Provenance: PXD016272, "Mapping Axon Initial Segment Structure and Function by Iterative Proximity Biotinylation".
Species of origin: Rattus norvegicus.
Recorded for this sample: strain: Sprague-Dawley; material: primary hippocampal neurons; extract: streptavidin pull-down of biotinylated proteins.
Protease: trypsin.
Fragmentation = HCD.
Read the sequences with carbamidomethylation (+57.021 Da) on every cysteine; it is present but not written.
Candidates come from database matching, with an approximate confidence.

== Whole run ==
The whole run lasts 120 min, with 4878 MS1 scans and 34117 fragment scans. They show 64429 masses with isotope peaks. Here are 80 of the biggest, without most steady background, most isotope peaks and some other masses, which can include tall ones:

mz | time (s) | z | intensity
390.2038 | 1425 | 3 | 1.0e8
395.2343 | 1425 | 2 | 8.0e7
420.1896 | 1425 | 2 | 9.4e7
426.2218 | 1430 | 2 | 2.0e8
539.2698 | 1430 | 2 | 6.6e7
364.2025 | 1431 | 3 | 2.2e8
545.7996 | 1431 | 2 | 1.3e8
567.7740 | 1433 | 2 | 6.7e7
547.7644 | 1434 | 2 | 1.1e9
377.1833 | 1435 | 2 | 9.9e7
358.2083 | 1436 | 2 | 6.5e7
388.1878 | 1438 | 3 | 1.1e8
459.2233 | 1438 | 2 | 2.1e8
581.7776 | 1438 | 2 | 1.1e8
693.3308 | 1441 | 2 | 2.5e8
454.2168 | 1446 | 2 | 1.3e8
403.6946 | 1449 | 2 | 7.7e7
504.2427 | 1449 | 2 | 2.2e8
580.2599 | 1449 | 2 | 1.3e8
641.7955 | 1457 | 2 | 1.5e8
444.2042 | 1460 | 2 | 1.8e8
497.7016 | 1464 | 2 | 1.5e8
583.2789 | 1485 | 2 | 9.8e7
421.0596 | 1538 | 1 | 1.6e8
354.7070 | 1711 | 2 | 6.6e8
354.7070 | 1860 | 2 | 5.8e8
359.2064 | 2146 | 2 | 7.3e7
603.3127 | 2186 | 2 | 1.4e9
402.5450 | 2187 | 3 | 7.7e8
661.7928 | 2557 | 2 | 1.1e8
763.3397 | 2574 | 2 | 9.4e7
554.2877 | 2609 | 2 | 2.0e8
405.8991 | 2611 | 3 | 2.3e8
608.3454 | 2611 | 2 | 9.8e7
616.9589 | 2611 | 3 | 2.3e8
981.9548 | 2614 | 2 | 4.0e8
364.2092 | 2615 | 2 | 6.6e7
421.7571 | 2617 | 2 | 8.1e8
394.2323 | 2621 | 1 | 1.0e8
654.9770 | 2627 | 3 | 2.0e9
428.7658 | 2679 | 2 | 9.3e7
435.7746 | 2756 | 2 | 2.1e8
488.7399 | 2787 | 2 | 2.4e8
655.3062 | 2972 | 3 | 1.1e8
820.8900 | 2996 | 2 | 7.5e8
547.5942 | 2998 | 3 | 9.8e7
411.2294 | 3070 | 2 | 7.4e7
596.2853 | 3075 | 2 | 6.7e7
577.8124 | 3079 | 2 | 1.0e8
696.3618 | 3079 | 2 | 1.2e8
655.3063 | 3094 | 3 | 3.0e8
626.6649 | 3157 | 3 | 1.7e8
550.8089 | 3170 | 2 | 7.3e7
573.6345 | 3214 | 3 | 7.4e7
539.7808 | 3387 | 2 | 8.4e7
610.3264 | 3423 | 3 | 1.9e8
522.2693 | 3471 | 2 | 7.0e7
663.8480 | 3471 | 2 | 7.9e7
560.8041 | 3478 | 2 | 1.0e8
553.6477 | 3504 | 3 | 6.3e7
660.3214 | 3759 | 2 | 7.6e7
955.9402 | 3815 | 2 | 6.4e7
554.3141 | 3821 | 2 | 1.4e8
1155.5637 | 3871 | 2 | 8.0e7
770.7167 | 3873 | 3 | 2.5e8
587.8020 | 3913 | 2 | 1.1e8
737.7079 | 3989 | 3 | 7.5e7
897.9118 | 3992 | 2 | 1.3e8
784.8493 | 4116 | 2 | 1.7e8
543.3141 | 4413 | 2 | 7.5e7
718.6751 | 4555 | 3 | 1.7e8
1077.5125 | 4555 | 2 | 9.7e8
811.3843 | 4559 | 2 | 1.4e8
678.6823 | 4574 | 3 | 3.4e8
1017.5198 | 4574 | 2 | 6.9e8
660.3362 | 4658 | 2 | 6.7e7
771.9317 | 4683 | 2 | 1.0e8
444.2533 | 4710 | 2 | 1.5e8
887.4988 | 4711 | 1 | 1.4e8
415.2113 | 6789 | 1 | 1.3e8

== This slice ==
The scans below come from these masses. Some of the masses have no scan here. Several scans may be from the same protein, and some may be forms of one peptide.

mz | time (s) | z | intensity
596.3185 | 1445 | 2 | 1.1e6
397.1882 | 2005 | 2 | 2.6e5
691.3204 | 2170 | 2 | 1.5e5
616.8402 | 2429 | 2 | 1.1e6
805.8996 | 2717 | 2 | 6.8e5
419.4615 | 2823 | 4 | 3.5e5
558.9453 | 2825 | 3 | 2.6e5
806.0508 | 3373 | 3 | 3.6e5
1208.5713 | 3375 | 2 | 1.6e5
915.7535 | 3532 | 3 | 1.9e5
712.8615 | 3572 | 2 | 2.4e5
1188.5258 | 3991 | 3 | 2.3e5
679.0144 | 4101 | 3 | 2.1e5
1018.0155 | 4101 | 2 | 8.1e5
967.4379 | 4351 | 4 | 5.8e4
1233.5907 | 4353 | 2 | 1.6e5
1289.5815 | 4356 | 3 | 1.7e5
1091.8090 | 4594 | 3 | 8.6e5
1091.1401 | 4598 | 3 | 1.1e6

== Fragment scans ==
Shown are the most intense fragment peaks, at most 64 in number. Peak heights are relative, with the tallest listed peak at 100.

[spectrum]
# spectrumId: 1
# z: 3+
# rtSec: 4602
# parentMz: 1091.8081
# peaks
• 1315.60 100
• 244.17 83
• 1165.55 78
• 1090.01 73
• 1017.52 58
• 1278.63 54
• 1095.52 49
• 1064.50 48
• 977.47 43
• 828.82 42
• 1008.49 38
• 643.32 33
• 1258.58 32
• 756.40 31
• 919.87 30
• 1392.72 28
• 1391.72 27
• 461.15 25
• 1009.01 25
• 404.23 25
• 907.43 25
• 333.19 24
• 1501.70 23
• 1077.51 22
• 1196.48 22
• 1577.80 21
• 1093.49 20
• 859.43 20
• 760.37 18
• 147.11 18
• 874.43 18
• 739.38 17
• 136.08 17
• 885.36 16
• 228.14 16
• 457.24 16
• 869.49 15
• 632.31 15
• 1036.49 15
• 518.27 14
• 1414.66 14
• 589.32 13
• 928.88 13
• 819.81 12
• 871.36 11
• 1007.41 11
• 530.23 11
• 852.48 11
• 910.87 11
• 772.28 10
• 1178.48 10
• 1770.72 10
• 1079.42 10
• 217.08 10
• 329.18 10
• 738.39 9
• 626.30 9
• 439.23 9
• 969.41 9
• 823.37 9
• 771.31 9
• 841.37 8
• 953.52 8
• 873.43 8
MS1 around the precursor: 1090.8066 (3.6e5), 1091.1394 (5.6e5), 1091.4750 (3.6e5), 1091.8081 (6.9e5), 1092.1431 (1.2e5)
What each peak is: 136.08: immonium Y | 147.11: y1 | 217.08: b2 | 244.17: y2 | 461.15: internal SEED | 632.31: y5 | 760.37: y6 | 771.31: b14(2+) | 819.81: b15-H2O(2+) | 828.82: b15(2+) | 885.36: b16(2+) | 907.43: y7 | 919.87: b17-H2O(2+) | 928.88: b17(2+) | 969.41: b18-H2O(2+) | 1077.51: y9-H2O | 1095.52: y9 | 1178.48: b11-H2O | 1196.48: b11 | 1258.58: y10 | 1315.60: y11 | 1414.66: y12 | 1501.70: y13
Proposed peptide: ESESSDHPPMVSEEDISVGYSTFQDCIPK picked at isotope +3, very strong, 99%
Source protein: Ankyrin 2 (Ank2, A0A0G2KAS9)

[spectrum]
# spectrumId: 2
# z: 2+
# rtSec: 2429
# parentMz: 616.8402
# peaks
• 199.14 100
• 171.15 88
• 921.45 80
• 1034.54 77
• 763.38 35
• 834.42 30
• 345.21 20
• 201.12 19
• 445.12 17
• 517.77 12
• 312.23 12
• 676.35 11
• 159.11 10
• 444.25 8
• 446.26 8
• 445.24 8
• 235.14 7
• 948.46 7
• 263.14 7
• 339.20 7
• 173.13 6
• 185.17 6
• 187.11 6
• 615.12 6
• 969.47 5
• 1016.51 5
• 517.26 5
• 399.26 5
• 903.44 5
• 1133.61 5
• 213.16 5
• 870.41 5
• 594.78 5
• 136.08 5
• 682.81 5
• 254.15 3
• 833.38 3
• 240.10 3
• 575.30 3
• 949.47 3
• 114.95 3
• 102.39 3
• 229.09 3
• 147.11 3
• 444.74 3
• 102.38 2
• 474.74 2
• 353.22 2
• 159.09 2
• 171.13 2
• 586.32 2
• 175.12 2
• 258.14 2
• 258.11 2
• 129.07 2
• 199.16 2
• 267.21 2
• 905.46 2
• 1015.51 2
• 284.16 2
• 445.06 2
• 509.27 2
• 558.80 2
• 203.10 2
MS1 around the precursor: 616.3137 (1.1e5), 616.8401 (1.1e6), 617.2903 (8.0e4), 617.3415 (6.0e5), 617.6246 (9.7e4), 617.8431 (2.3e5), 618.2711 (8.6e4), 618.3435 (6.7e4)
What each peak is: 147.11: y1 | 171.15: a2 | 173.13: internal IS-CO | 185.17: internal VI-CO | 199.14: b2 | 201.12: internal IS | 213.16: internal VI | 312.23: b3 | 345.21: y3 | 399.26: b4 | 446.26: y4 | 517.77: y10(2+) | 575.30: y5 | 676.35: y6 | 763.38: y7 | 834.42: y8 | 903.44: y9-H2O | 921.45: y9 | 1034.54: y10 | 1133.61: y11
Proposed peptide: VVISASTETPTK, very strong, 99%
Source protein: Ankyrin 2 (Ank2, A0A0G2KAS9)

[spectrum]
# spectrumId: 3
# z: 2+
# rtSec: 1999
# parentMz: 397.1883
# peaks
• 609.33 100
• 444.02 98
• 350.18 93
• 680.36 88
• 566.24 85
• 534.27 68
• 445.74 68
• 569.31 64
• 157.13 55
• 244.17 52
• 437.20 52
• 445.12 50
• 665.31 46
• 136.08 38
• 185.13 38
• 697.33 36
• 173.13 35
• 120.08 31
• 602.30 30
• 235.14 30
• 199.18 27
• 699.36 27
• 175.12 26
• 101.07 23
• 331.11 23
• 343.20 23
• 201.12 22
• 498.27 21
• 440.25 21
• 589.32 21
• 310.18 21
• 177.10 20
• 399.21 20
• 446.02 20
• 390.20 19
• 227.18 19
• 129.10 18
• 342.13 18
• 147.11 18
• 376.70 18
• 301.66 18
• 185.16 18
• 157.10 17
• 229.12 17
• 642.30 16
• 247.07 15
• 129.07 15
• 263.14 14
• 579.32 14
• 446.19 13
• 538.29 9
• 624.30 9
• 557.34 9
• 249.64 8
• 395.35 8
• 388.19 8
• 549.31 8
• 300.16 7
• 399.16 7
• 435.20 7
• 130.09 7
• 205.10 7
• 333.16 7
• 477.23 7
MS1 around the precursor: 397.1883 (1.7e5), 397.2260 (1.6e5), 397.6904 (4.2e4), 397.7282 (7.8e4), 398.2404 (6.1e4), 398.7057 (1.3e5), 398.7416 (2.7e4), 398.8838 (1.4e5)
What each peak is: 101.07: a2 | 129.07: b2 | 175.12: y1 | 333.16: y5(2+) | 388.19: precursor-H2O(2+) | 437.20: y3 | 566.24: y4 | 665.31: y5
Proposed peptide: GAVEMMR, strong, 90%
Source protein: Serine/threonine-protein kinase PRP4 homolog (Prp4k, Q5RKH1)

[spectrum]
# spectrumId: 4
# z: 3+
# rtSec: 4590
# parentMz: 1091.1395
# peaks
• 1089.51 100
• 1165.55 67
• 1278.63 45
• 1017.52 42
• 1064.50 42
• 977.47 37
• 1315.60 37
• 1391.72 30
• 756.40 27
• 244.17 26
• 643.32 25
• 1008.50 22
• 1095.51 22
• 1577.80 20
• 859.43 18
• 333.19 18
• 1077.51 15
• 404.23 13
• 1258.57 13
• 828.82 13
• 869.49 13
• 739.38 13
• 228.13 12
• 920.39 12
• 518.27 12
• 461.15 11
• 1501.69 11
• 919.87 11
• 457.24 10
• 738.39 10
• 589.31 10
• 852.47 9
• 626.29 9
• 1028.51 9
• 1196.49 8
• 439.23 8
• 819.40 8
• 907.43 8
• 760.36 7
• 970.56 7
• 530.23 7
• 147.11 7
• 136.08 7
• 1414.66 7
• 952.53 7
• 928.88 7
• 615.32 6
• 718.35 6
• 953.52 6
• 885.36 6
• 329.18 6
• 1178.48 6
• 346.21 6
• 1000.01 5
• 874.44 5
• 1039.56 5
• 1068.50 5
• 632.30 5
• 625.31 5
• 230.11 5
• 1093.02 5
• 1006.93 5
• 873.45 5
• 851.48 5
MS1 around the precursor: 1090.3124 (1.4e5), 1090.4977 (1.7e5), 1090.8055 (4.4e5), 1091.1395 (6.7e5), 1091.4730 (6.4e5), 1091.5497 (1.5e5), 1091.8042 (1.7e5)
What each peak is: 136.08: immonium Y | 147.11: y1 | 244.17: y2 | 461.15: internal SEED | 632.30: y5 | 760.36: y6 | 828.82: b15(2+) | 885.36: b16(2+) | 907.43: y7 | 919.87: b17-H2O(2+) | 928.88: b17(2+) | 1006.93: b19(2+) | 1077.51: y9-H2O | 1095.51: y9 | 1178.48: b11-H2O | 1196.49: b11 | 1258.57: y10 | 1315.60: y11 | 1414.66: y12 | 1501.69: y13
Proposed peptide: ESESSDHPPMVSEEDISVGYSTFQDCIPK picked at isotope +1, strong, 90%
Source protein: Ankyrin 2 (Ank2, A0A0G2KAS9)

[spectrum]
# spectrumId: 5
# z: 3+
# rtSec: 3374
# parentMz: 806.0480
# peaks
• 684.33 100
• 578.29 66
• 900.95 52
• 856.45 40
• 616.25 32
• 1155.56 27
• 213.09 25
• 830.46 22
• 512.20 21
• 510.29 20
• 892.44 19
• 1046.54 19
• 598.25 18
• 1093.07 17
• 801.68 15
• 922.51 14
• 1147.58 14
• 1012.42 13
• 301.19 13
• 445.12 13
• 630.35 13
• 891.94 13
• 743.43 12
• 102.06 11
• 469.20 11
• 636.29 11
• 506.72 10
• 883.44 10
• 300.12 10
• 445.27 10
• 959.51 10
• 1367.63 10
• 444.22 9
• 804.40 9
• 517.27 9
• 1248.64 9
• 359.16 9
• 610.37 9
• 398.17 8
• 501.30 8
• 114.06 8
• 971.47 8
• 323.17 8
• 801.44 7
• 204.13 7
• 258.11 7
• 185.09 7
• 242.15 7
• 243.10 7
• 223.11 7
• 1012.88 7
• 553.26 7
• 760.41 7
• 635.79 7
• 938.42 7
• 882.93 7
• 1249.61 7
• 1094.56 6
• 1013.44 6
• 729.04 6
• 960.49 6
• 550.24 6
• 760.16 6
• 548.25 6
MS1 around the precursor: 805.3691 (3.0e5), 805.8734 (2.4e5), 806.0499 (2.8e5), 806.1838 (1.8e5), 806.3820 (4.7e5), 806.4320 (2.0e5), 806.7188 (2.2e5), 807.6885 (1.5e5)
What each peak is: 102.06: a1 | 242.15: y5-H2O(2+) | 258.11: b3 | 301.19: y3 | 323.17: internal PPQ | 359.16: b4 | 398.17: b5-H2O | 469.20: b6-H2O | 501.30: y5 | 553.26: internal PPQTE | 598.25: b7-H2O | 616.25: b7 | 630.35: y6 | 743.43: y7 | 830.46: y8 | 891.94: y17-H2O(2+) | 892.44: y17-NH3(2+) | 900.95: y17(2+) | 938.42: b10 | 959.51: y9 | 1046.54: y10 | 1147.58: y11 | 1248.64: y12
Proposed peptide: EGATGAEPPQTETTSESLELSGPK, very strong, 99%
Source protein: Ankyrin 2 (Ank2, A0A0G2KAS9)

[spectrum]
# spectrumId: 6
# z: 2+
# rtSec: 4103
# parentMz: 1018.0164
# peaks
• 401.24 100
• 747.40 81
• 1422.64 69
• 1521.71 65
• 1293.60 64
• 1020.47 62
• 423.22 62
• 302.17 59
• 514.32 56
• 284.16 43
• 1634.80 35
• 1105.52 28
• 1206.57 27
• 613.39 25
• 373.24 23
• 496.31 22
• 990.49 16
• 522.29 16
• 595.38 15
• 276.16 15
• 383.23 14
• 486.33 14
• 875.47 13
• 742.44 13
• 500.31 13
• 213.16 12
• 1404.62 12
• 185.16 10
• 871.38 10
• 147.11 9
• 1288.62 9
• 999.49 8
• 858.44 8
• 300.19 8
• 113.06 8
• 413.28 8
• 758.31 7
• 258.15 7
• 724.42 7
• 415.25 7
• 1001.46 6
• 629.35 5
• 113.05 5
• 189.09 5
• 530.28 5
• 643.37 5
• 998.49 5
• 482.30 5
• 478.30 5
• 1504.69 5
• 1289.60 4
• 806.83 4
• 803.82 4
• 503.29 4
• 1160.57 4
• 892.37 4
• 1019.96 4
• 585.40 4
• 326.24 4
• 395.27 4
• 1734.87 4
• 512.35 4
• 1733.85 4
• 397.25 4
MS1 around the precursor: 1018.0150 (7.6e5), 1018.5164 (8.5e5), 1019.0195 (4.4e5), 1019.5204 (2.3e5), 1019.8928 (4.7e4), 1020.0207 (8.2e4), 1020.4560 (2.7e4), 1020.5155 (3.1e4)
What each peak is: 147.11: y1 | 185.16: internal LV-CO | 189.09: b2 | 213.16: internal LV | 258.15: y2-H2O | 276.16: y2 | 284.16: b3-H2O | 300.19: internal SLV | 302.17: b3 | 326.24: internal LVI | 373.24: a4 | 383.23: b4-H2O | 401.24: b4 | 413.28: internal SLVI | 423.22: y3 | 486.33: a5 | 496.31: b5-H2O | 514.32: b5 | 522.29: y4 | 585.40: a6 | 595.38: b6-H2O | 613.39: b6 | 724.42: b7-H2O | 742.44: b7 | 747.40: y6 | 858.44: y7-NH3 | 875.47: y7 | 990.49: y8 | 1105.52: y9 | 1160.57: b11 | 1206.57: y10 | 1288.62: b12 | 1293.60: y11 | 1422.64: y12 | 1504.69: y13-NH3 | 1521.71: y13 | 1634.80: y14 | 1733.85: y15
Proposed peptide: TSLVIVESTDDQPQVFEK, very strong, 99%
Source protein: Ankyrin 2 (Ank2, A0A0G2KAS9)

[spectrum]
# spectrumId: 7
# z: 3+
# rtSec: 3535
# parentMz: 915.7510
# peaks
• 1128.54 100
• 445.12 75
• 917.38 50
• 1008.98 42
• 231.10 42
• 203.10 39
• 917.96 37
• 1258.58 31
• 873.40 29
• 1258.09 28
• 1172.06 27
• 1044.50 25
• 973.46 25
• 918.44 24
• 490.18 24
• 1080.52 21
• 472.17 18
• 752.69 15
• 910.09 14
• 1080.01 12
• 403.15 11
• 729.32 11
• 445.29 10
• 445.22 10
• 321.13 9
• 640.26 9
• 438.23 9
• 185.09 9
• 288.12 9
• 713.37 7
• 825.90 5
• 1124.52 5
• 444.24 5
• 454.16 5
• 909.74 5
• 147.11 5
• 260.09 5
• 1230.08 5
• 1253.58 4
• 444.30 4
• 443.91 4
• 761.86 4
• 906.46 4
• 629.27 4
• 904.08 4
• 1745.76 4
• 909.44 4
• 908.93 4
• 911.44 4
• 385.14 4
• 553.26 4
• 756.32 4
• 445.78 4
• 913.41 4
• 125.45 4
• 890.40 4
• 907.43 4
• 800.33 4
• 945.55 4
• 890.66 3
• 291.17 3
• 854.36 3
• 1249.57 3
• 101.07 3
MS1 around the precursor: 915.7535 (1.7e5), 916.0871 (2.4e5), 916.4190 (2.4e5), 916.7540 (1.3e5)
What each peak is: 101.07: immonium Q | 147.11: y1 | 185.09: internal SP | 203.10: a2 | 231.10: b2 | 260.09: internal GDS | 288.12: b3 | 291.17: y3 | 385.14: b4-H2O | 403.15: b4 | 438.23: y4 | 472.17: b5-H2O | 490.18: b5 | 553.26: y5 | 640.26: b7-H2O | 729.32: b8 | 800.33: b9 | 873.40: y15(2+) | 909.74: precursor-H2O(3+) | 910.09: precursor-NH3(3+) | 913.41: b10 | 973.46: y17(2+) | 1008.98: y18(2+) | 1044.50: y19(2+) | 1080.01: y20(2+) | 1080.52: y20(2+) isotope | 1124.52: y10 | 1128.54: y21(2+) | 1172.06: y22(2+) | 1249.57: y24-NH3(2+) | 1258.09: y24(2+) | 1745.76: y15
Proposed peptide: TEGDSPAAALSPQMHQESVQQDFSGK, very strong, 99%
Source protein: Ankyrin 2 (Ank2, A0A0G2KAS9)

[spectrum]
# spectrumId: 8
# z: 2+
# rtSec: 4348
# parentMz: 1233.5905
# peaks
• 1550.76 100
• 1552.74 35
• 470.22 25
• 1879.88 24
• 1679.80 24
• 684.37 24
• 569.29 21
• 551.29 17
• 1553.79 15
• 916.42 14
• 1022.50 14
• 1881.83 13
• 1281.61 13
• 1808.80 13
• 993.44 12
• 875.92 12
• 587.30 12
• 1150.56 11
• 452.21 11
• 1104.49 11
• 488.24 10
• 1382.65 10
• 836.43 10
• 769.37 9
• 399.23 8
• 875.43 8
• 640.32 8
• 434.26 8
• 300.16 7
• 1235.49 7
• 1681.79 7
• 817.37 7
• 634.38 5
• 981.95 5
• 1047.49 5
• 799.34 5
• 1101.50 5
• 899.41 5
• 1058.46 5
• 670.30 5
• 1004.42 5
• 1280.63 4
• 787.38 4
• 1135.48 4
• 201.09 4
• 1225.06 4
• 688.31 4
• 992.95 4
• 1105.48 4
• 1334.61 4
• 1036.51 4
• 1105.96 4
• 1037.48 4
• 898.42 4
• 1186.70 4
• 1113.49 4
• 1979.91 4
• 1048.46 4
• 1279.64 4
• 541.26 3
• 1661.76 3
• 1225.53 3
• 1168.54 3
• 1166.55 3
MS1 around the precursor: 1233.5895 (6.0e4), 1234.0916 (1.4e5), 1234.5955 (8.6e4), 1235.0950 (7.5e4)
What each peak is: 201.09: b2 | 300.16: b3 | 434.26: y4 | 470.22: b5-H2O | 488.24: b5 | 569.29: b6-H2O | 587.30: b6 | 634.38: y6 | 640.32: b7-H2O | 769.37: b8-H2O | 787.38: b8 | 836.43: y8 | 898.42: b9-H2O | 916.42: b9 | 1022.50: y9 | 1150.56: y10 | 1225.06: precursor-NH3(2+) | 1281.61: y11 | 1382.65: y12 | 1550.76: y14 | 1661.76: y15-H2O | 1679.80: y15 | 1808.80: y16 | 1879.88: y17
Proposed peptide: EAVSTVAEEPATMQWSDSLSTVK, very strong, 99%
Source protein: Ankyrin 2 (Ank2, A0A0G2KAS9)

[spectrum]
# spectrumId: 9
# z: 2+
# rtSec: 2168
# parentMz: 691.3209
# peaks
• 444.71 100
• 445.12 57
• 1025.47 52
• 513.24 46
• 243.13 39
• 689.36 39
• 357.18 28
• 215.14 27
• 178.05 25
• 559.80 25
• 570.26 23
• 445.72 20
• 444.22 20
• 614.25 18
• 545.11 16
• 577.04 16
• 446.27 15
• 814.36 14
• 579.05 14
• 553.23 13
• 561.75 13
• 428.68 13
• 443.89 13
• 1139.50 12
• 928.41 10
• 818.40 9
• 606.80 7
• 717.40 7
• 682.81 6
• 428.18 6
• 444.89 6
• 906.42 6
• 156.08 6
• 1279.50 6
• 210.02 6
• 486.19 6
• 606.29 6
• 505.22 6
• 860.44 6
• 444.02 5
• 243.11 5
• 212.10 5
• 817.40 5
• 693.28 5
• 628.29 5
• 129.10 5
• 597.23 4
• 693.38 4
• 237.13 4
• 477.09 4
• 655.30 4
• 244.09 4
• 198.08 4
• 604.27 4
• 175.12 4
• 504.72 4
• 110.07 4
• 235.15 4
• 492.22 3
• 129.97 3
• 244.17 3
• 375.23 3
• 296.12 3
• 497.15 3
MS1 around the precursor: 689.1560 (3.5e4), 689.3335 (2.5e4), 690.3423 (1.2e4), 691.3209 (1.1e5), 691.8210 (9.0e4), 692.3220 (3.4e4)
What each peak is: 110.07: immonium H | 156.08: y1 | 215.14: a2 | 243.11: y2 | 243.13: b2 | 357.18: b3 | 486.19: y4 | 504.72: y9-NH3(2+) | 513.24: y9(2+) | 561.75: y10-NH3(2+) | 570.26: y10(2+) | 597.23: y5-NH3 | 614.25: y5 | 655.30: b6 | 682.81: precursor-NH3(2+) | 814.36: y7 | 928.41: y8 | 1025.47: y9 | 1139.50: y10
Proposed peptide: IENPNSLQDQSH, very strong, 99%
Source protein: Ankyrin 2 (Ank2, A0A0G2KAS9)

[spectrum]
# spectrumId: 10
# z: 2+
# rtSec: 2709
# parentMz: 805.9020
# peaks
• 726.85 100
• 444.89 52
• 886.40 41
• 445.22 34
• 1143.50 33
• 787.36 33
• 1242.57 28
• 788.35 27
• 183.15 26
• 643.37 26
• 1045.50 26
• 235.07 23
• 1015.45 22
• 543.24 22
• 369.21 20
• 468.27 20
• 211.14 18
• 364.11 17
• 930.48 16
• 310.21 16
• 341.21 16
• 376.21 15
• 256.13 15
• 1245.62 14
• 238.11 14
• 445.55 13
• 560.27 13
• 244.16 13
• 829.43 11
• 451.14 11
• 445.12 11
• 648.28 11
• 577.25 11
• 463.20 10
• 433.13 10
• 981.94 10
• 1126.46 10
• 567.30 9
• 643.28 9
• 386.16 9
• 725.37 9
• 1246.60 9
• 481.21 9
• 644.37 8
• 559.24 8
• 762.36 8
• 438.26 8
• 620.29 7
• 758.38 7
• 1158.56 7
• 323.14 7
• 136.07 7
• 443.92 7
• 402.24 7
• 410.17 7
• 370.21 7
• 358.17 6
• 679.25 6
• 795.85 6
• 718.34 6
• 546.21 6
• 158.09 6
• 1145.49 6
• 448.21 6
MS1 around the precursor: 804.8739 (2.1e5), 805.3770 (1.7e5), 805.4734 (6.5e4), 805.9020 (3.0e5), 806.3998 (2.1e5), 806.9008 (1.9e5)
What each peak is: 238.11: b3-H2O | 244.16: y2 | 256.13: b3 | 310.21: internal PIV | 341.21: a4 | 369.21: b4 | 438.26: internal PIVQ | 468.27: b5 | 718.34: y13-NH3(2+) | 725.37: b7 | 726.85: y13(2+) | 886.40: y8 | 1015.45: y9 | 1143.50: y10 | 1242.57: y11
Proposed peptide: ASPIVQEPEEASEPK, very strong, 99%
Source protein: Ankyrin 2 (Ank2, A0A0G2KAS9)

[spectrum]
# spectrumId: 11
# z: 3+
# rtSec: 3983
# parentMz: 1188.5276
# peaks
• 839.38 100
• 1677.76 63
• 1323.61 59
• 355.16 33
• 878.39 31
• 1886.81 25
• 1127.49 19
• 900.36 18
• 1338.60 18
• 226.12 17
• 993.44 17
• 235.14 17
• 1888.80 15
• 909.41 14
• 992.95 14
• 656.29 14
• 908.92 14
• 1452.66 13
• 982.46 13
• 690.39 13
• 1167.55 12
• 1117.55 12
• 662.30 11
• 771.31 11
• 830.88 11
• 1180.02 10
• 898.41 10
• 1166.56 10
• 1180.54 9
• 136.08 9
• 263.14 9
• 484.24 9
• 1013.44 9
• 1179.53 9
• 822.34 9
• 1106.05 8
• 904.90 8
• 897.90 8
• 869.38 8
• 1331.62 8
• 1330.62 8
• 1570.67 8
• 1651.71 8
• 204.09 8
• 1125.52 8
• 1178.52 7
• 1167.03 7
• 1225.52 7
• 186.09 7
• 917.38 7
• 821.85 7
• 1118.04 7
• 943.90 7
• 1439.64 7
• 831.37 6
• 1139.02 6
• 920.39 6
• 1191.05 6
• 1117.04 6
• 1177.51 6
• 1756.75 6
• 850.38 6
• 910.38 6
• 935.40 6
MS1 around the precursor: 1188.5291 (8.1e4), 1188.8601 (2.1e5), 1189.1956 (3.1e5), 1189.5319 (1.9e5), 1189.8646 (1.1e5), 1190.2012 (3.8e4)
What each peak is: 136.08: immonium Y | 186.09: internal QG | 226.12: internal PQ | 235.14: a2 | 263.14: b2 | 355.16: internal PQE | 484.24: y4 | 656.29: y6 | 662.30: y12(2+) | 771.31: y7 | 830.88: y15-NH3(2+) | 839.38: y15(2+) | 869.38: b16-H2O(2+) | 878.39: b16(2+) | 900.36: y8 | 904.90: y16(2+) | 935.40: b17-NH3(2+) | 943.90: b17(2+) | 1013.44: y9 | 1127.49: y10 | 1225.52: b11 | 1323.61: y12 | 1338.60: b12 | 1439.64: b13 | 1452.66: y13 | 1570.67: b14 | 1677.76: y15 | 1886.81: b17
Proposed peptide: YVSSDGTEKEEITMQGMPQEPVNIEDGDSYSK, strong, 90%
Source protein: Ankyrin 2 (Ank2, A0A0G2KAS9)

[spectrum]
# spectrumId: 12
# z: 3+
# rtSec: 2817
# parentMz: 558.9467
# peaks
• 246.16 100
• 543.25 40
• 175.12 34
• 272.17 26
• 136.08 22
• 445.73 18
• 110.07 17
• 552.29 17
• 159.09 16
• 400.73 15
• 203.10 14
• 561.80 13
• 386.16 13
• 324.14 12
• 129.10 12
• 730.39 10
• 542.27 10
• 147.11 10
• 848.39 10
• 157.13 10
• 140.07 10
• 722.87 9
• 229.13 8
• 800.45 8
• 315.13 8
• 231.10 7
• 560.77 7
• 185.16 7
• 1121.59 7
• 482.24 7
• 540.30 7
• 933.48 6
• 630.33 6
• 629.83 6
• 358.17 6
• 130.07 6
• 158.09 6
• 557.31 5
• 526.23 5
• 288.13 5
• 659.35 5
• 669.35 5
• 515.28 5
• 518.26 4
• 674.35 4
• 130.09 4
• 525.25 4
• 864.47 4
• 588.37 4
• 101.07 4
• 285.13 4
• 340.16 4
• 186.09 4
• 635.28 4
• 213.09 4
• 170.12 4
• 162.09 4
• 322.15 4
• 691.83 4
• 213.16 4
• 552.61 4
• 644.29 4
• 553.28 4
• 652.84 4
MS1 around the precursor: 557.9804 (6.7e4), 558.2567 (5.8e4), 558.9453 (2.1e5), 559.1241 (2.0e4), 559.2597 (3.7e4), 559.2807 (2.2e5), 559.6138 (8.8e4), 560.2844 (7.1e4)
What each peak is: 101.07: immonium Q | 110.07: immonium H | 129.10: y1-H2O | 130.09: y1-NH3 | 147.11: y1 | 159.09: immonium W | 203.10: a2 | 213.09: b2-H2O | 231.10: b2 | 400.73: y7(2+) | 552.29: y10-H2O(2+) | 588.37: y5 | 629.83: y11(2+) | 630.33: y11(2+) isotope | 635.28: b11-H2O(2+) | 644.29: b11(2+) | 691.83: b12-H2O(2+) | 722.87: y12(2+) | 800.45: y7 | 1121.59: y10
Proposed peptide: TEWHPSHPDISLQK, very strong, 99%
Source protein: Ankyrin 2 (Ank2, A0A0G2KAS9)

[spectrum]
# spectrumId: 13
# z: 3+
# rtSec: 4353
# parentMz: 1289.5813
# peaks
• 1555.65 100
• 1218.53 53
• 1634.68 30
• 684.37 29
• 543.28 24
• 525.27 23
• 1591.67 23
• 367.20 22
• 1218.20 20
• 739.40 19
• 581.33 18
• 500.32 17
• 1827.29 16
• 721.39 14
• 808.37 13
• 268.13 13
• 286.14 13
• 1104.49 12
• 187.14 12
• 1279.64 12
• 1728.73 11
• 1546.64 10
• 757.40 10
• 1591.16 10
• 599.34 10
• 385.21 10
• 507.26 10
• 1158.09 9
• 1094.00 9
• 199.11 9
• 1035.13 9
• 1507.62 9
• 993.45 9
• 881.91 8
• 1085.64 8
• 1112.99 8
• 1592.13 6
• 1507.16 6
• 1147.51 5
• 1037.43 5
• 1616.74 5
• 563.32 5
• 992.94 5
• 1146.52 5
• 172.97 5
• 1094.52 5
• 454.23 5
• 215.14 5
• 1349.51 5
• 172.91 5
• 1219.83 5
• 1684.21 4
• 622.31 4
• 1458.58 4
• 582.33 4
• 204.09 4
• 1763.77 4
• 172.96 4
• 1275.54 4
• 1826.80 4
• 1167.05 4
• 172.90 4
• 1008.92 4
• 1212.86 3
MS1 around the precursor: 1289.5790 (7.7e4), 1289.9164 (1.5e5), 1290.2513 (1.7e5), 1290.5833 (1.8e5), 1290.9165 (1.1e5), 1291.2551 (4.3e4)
What each peak is: 187.14: a2 | 215.14: b2 | 268.13: internal PTS-H2O | 286.14: internal PTS | 500.32: y5 | 581.33: b6-H2O | 599.34: b6 | 739.40: b8-H2O | 757.40: b8 | 808.37: y16(2+) | 881.91: y17(2+) | 1146.52: y11 | 1218.20: y36(3+) | 1218.53: y36(3+) isotope | 1458.58: y28(2+) | 1507.16: y29(2+) | 1546.64: y30-H2O(2+) | 1555.65: y30(2+) | 1591.16: y31(2+) | 1591.67: y31(2+) isotope | 1634.68: y32(2+) | 1684.21: y33(2+) | 1826.80: y36(2+) | 1827.29: y36(2+) isotope
Proposed peptide: TLPTSVSAPPSAEDESAFSDDFPSGLDGESEEDGAKPK, strong, 90%
Source protein: Ankyrin 2 (Ank2, A0A0G2KAS9)

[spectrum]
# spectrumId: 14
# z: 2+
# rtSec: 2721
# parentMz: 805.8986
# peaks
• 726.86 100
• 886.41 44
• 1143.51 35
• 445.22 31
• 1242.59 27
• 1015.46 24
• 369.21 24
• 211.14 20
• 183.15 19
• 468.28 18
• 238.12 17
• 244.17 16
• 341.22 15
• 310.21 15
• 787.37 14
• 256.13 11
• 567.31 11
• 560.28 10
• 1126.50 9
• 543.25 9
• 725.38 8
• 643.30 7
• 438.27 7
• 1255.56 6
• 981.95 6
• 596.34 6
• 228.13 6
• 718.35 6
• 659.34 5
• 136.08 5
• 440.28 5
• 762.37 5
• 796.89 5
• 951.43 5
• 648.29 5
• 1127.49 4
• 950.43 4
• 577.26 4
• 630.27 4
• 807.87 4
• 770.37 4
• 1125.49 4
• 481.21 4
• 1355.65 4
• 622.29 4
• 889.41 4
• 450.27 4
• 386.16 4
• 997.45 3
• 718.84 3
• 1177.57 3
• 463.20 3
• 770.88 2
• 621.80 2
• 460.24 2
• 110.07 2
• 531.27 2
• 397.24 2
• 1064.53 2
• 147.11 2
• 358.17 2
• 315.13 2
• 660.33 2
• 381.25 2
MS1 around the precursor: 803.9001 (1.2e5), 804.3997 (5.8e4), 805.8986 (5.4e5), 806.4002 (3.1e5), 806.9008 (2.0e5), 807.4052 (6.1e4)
Same precursor as scan 10 and at about the same time. Recurring here: scan 10's b5, b7, y2, y8, y9, y10, y11 and y13(2+).
What each peak is: 147.11: y1 | 183.15: internal PI-CO | 211.14: internal PI | 228.13: a3 | 238.12: b3-H2O | 244.17: y2 | 256.13: b3 | 310.21: internal PIV | 341.22: a4 | 369.21: b4 | 397.24: internal SPIV | 438.27: internal PIVQ | 440.28: a5 | 450.27: b5-H2O | 460.24: y4 | 468.28: b5 | 531.27: y5 | 567.31: internal PIVQE | 596.34: b6 | 621.80: y11(2+) | 643.30: y6-NH3 | 718.35: y13-NH3(2+) | 725.38: b7 | 726.86: y13(2+) | 796.89: precursor-H2O(2+) | 886.41: y8 | 997.45: y9-H2O | 1015.46: y9 | 1143.51: y10 | 1242.59: y11
Proposed peptide: ASPIVQEPEEASEPK, very strong, 99%
Source protein: Ankyrin 2 (Ank2, A0A0G2KAS9)

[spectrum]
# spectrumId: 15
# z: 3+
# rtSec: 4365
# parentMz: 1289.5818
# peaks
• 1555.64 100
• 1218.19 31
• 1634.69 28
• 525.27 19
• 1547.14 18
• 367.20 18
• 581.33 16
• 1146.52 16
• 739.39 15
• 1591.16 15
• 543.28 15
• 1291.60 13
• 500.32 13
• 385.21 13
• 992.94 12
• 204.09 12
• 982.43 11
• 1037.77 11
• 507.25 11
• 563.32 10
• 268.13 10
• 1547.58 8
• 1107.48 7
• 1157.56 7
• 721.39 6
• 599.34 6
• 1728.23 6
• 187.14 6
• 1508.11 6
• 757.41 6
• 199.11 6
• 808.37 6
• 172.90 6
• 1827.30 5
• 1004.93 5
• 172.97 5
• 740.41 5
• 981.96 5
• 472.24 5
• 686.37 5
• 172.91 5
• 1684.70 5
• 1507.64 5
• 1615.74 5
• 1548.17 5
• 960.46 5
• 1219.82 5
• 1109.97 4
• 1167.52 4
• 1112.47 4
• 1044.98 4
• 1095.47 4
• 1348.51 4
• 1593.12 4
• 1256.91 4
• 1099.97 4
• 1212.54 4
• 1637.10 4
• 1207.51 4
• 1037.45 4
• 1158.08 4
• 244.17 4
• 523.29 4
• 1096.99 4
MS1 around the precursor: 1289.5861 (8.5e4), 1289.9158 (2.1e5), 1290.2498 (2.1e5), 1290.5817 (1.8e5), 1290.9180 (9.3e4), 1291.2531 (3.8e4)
The same precursor as scan 13 and at about the same time. The peaks in common include that scan's b8, y5, y11, y16(2+), y30(2+), y31(2+), y32(2+) and y36(3+).
What each peak is: 187.14: a2 | 199.11: internal PT | 244.17: y2 | 385.21: internal PTSV | 472.24: internal PTSVS | 500.32: y5 | 543.28: internal PTSVSA | 581.33: b6-H2O | 599.34: b6 | 686.37: b7 | 739.39: b8-H2O | 757.41: b8 | 808.37: y16(2+) | 960.46: y9 | 1146.52: y11 | 1218.19: y36(3+) | 1547.14: y30-NH3(2+) | 1555.64: y30(2+) | 1591.16: y31(2+) | 1615.74: y16 | 1634.69: y32(2+)
Proposed peptide: TLPTSVSAPPSAEDESAFSDDFPSGLDGESEEDGAKPK, weak, 60%
Source protein: Ankyrin 2 (Ank2, A0A0G2KAS9), if the peptide is right

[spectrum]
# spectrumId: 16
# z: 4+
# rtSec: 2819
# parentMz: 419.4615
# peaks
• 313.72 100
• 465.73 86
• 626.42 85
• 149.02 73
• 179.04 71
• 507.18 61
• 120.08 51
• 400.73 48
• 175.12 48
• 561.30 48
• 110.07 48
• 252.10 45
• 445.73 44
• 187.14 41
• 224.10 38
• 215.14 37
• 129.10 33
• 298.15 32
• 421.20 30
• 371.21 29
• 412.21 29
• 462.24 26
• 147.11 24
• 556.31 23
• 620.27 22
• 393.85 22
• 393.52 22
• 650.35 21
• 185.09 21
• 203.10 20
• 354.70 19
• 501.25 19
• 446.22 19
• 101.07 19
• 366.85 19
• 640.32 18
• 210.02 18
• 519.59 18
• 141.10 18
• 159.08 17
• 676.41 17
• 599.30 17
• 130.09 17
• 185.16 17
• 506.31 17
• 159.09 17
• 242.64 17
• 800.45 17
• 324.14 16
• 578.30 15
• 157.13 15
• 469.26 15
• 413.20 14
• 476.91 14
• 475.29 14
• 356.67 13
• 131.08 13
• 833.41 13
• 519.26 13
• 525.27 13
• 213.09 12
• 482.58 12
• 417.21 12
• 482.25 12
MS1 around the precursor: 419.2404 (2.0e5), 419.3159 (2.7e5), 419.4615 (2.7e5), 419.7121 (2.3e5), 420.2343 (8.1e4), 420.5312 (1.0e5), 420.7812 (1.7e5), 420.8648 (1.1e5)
Same neutral mass as scan 12, in a different charge state and at about the same time. Shared peaks include that scan's y1, y7 and y7(2+).
What each peak is: 101.07: immonium Q | 110.07: immonium H | 129.10: y1-H2O | 130.09: y1-NH3 | 147.11: y1 | 159.09: immonium W | 203.10: a2 | 213.09: b2-H2O | 400.73: y7(2+) | 469.26: y8(2+) | 475.29: y4 | 482.25: y12(3+) | 482.58: y12(3+) isotope | 525.27: y13(3+) | 561.30: y10(2+) | 800.45: y7
Proposed peptide: TEWHPSHPDISLQK, very strong, 99%
Source protein: Ankyrin 2 (Ank2, A0A0G2KAS9)

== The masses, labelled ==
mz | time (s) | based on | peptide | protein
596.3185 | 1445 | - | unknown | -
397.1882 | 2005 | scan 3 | GAVEMMR | Prp4k
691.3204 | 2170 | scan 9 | IENPNSLQDQSH | Ank2
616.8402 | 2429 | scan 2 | VVISASTETPTK | Ank2
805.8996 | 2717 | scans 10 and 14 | ASPIVQEPEEASEPK | Ank2
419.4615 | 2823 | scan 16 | TEWHPSHPDISLQK | Ank2
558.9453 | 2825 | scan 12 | TEWHPSHPDISLQK | Ank2
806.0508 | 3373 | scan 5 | EGATGAEPPQTETTSESLELSGPK | Ank2
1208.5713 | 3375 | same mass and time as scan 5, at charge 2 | EGATGAEPPQTETTSESLELSGPK | Ank2
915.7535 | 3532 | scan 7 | TEGDSPAAALSPQMHQESVQQDFSGK | Ank2
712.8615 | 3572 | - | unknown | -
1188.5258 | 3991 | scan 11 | YVSSDGTEKEEITMQGMPQEPVNIEDGDSYSK | Ank2
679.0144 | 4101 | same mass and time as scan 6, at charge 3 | TSLVIVESTDDQPQVFEK | Ank2
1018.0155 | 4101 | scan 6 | TSLVIVESTDDQPQVFEK | Ank2
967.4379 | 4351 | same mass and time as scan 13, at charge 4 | TLPTSVSAPPSAEDESAFSDDFPSGLDGESEEDGAKPK | Ank2
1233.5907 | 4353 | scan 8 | EAVSTVAEEPATMQWSDSLSTVK | Ank2
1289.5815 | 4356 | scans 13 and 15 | TLPTSVSAPPSAEDESAFSDDFPSGLDGESEEDGAKPK | Ank2
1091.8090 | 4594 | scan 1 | ESESSDHPPMVSEEDISVGYSTFQDCIPK picked at isotope +3 | Ank2
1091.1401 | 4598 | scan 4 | ESESSDHPPMVSEEDISVGYSTFQDCIPK picked at isotope +1 | Ank2

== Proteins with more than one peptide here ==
- Scans 1, 2, 4, 5, 6, 7, 8, 9, 10, 11, 12, 13, 14 and 16: 11 peptides of Ankyrin 2 (Ank2, A0A0G2KAS9). These scans cover residues 3160-3183, 3215-3249, 3315-3352, 3364-3377, 3610-3621, 3707-3761, 3817-3831, 3839-3856 and 3902-3933 of its 4013 residues. Scan 15 may belong here too.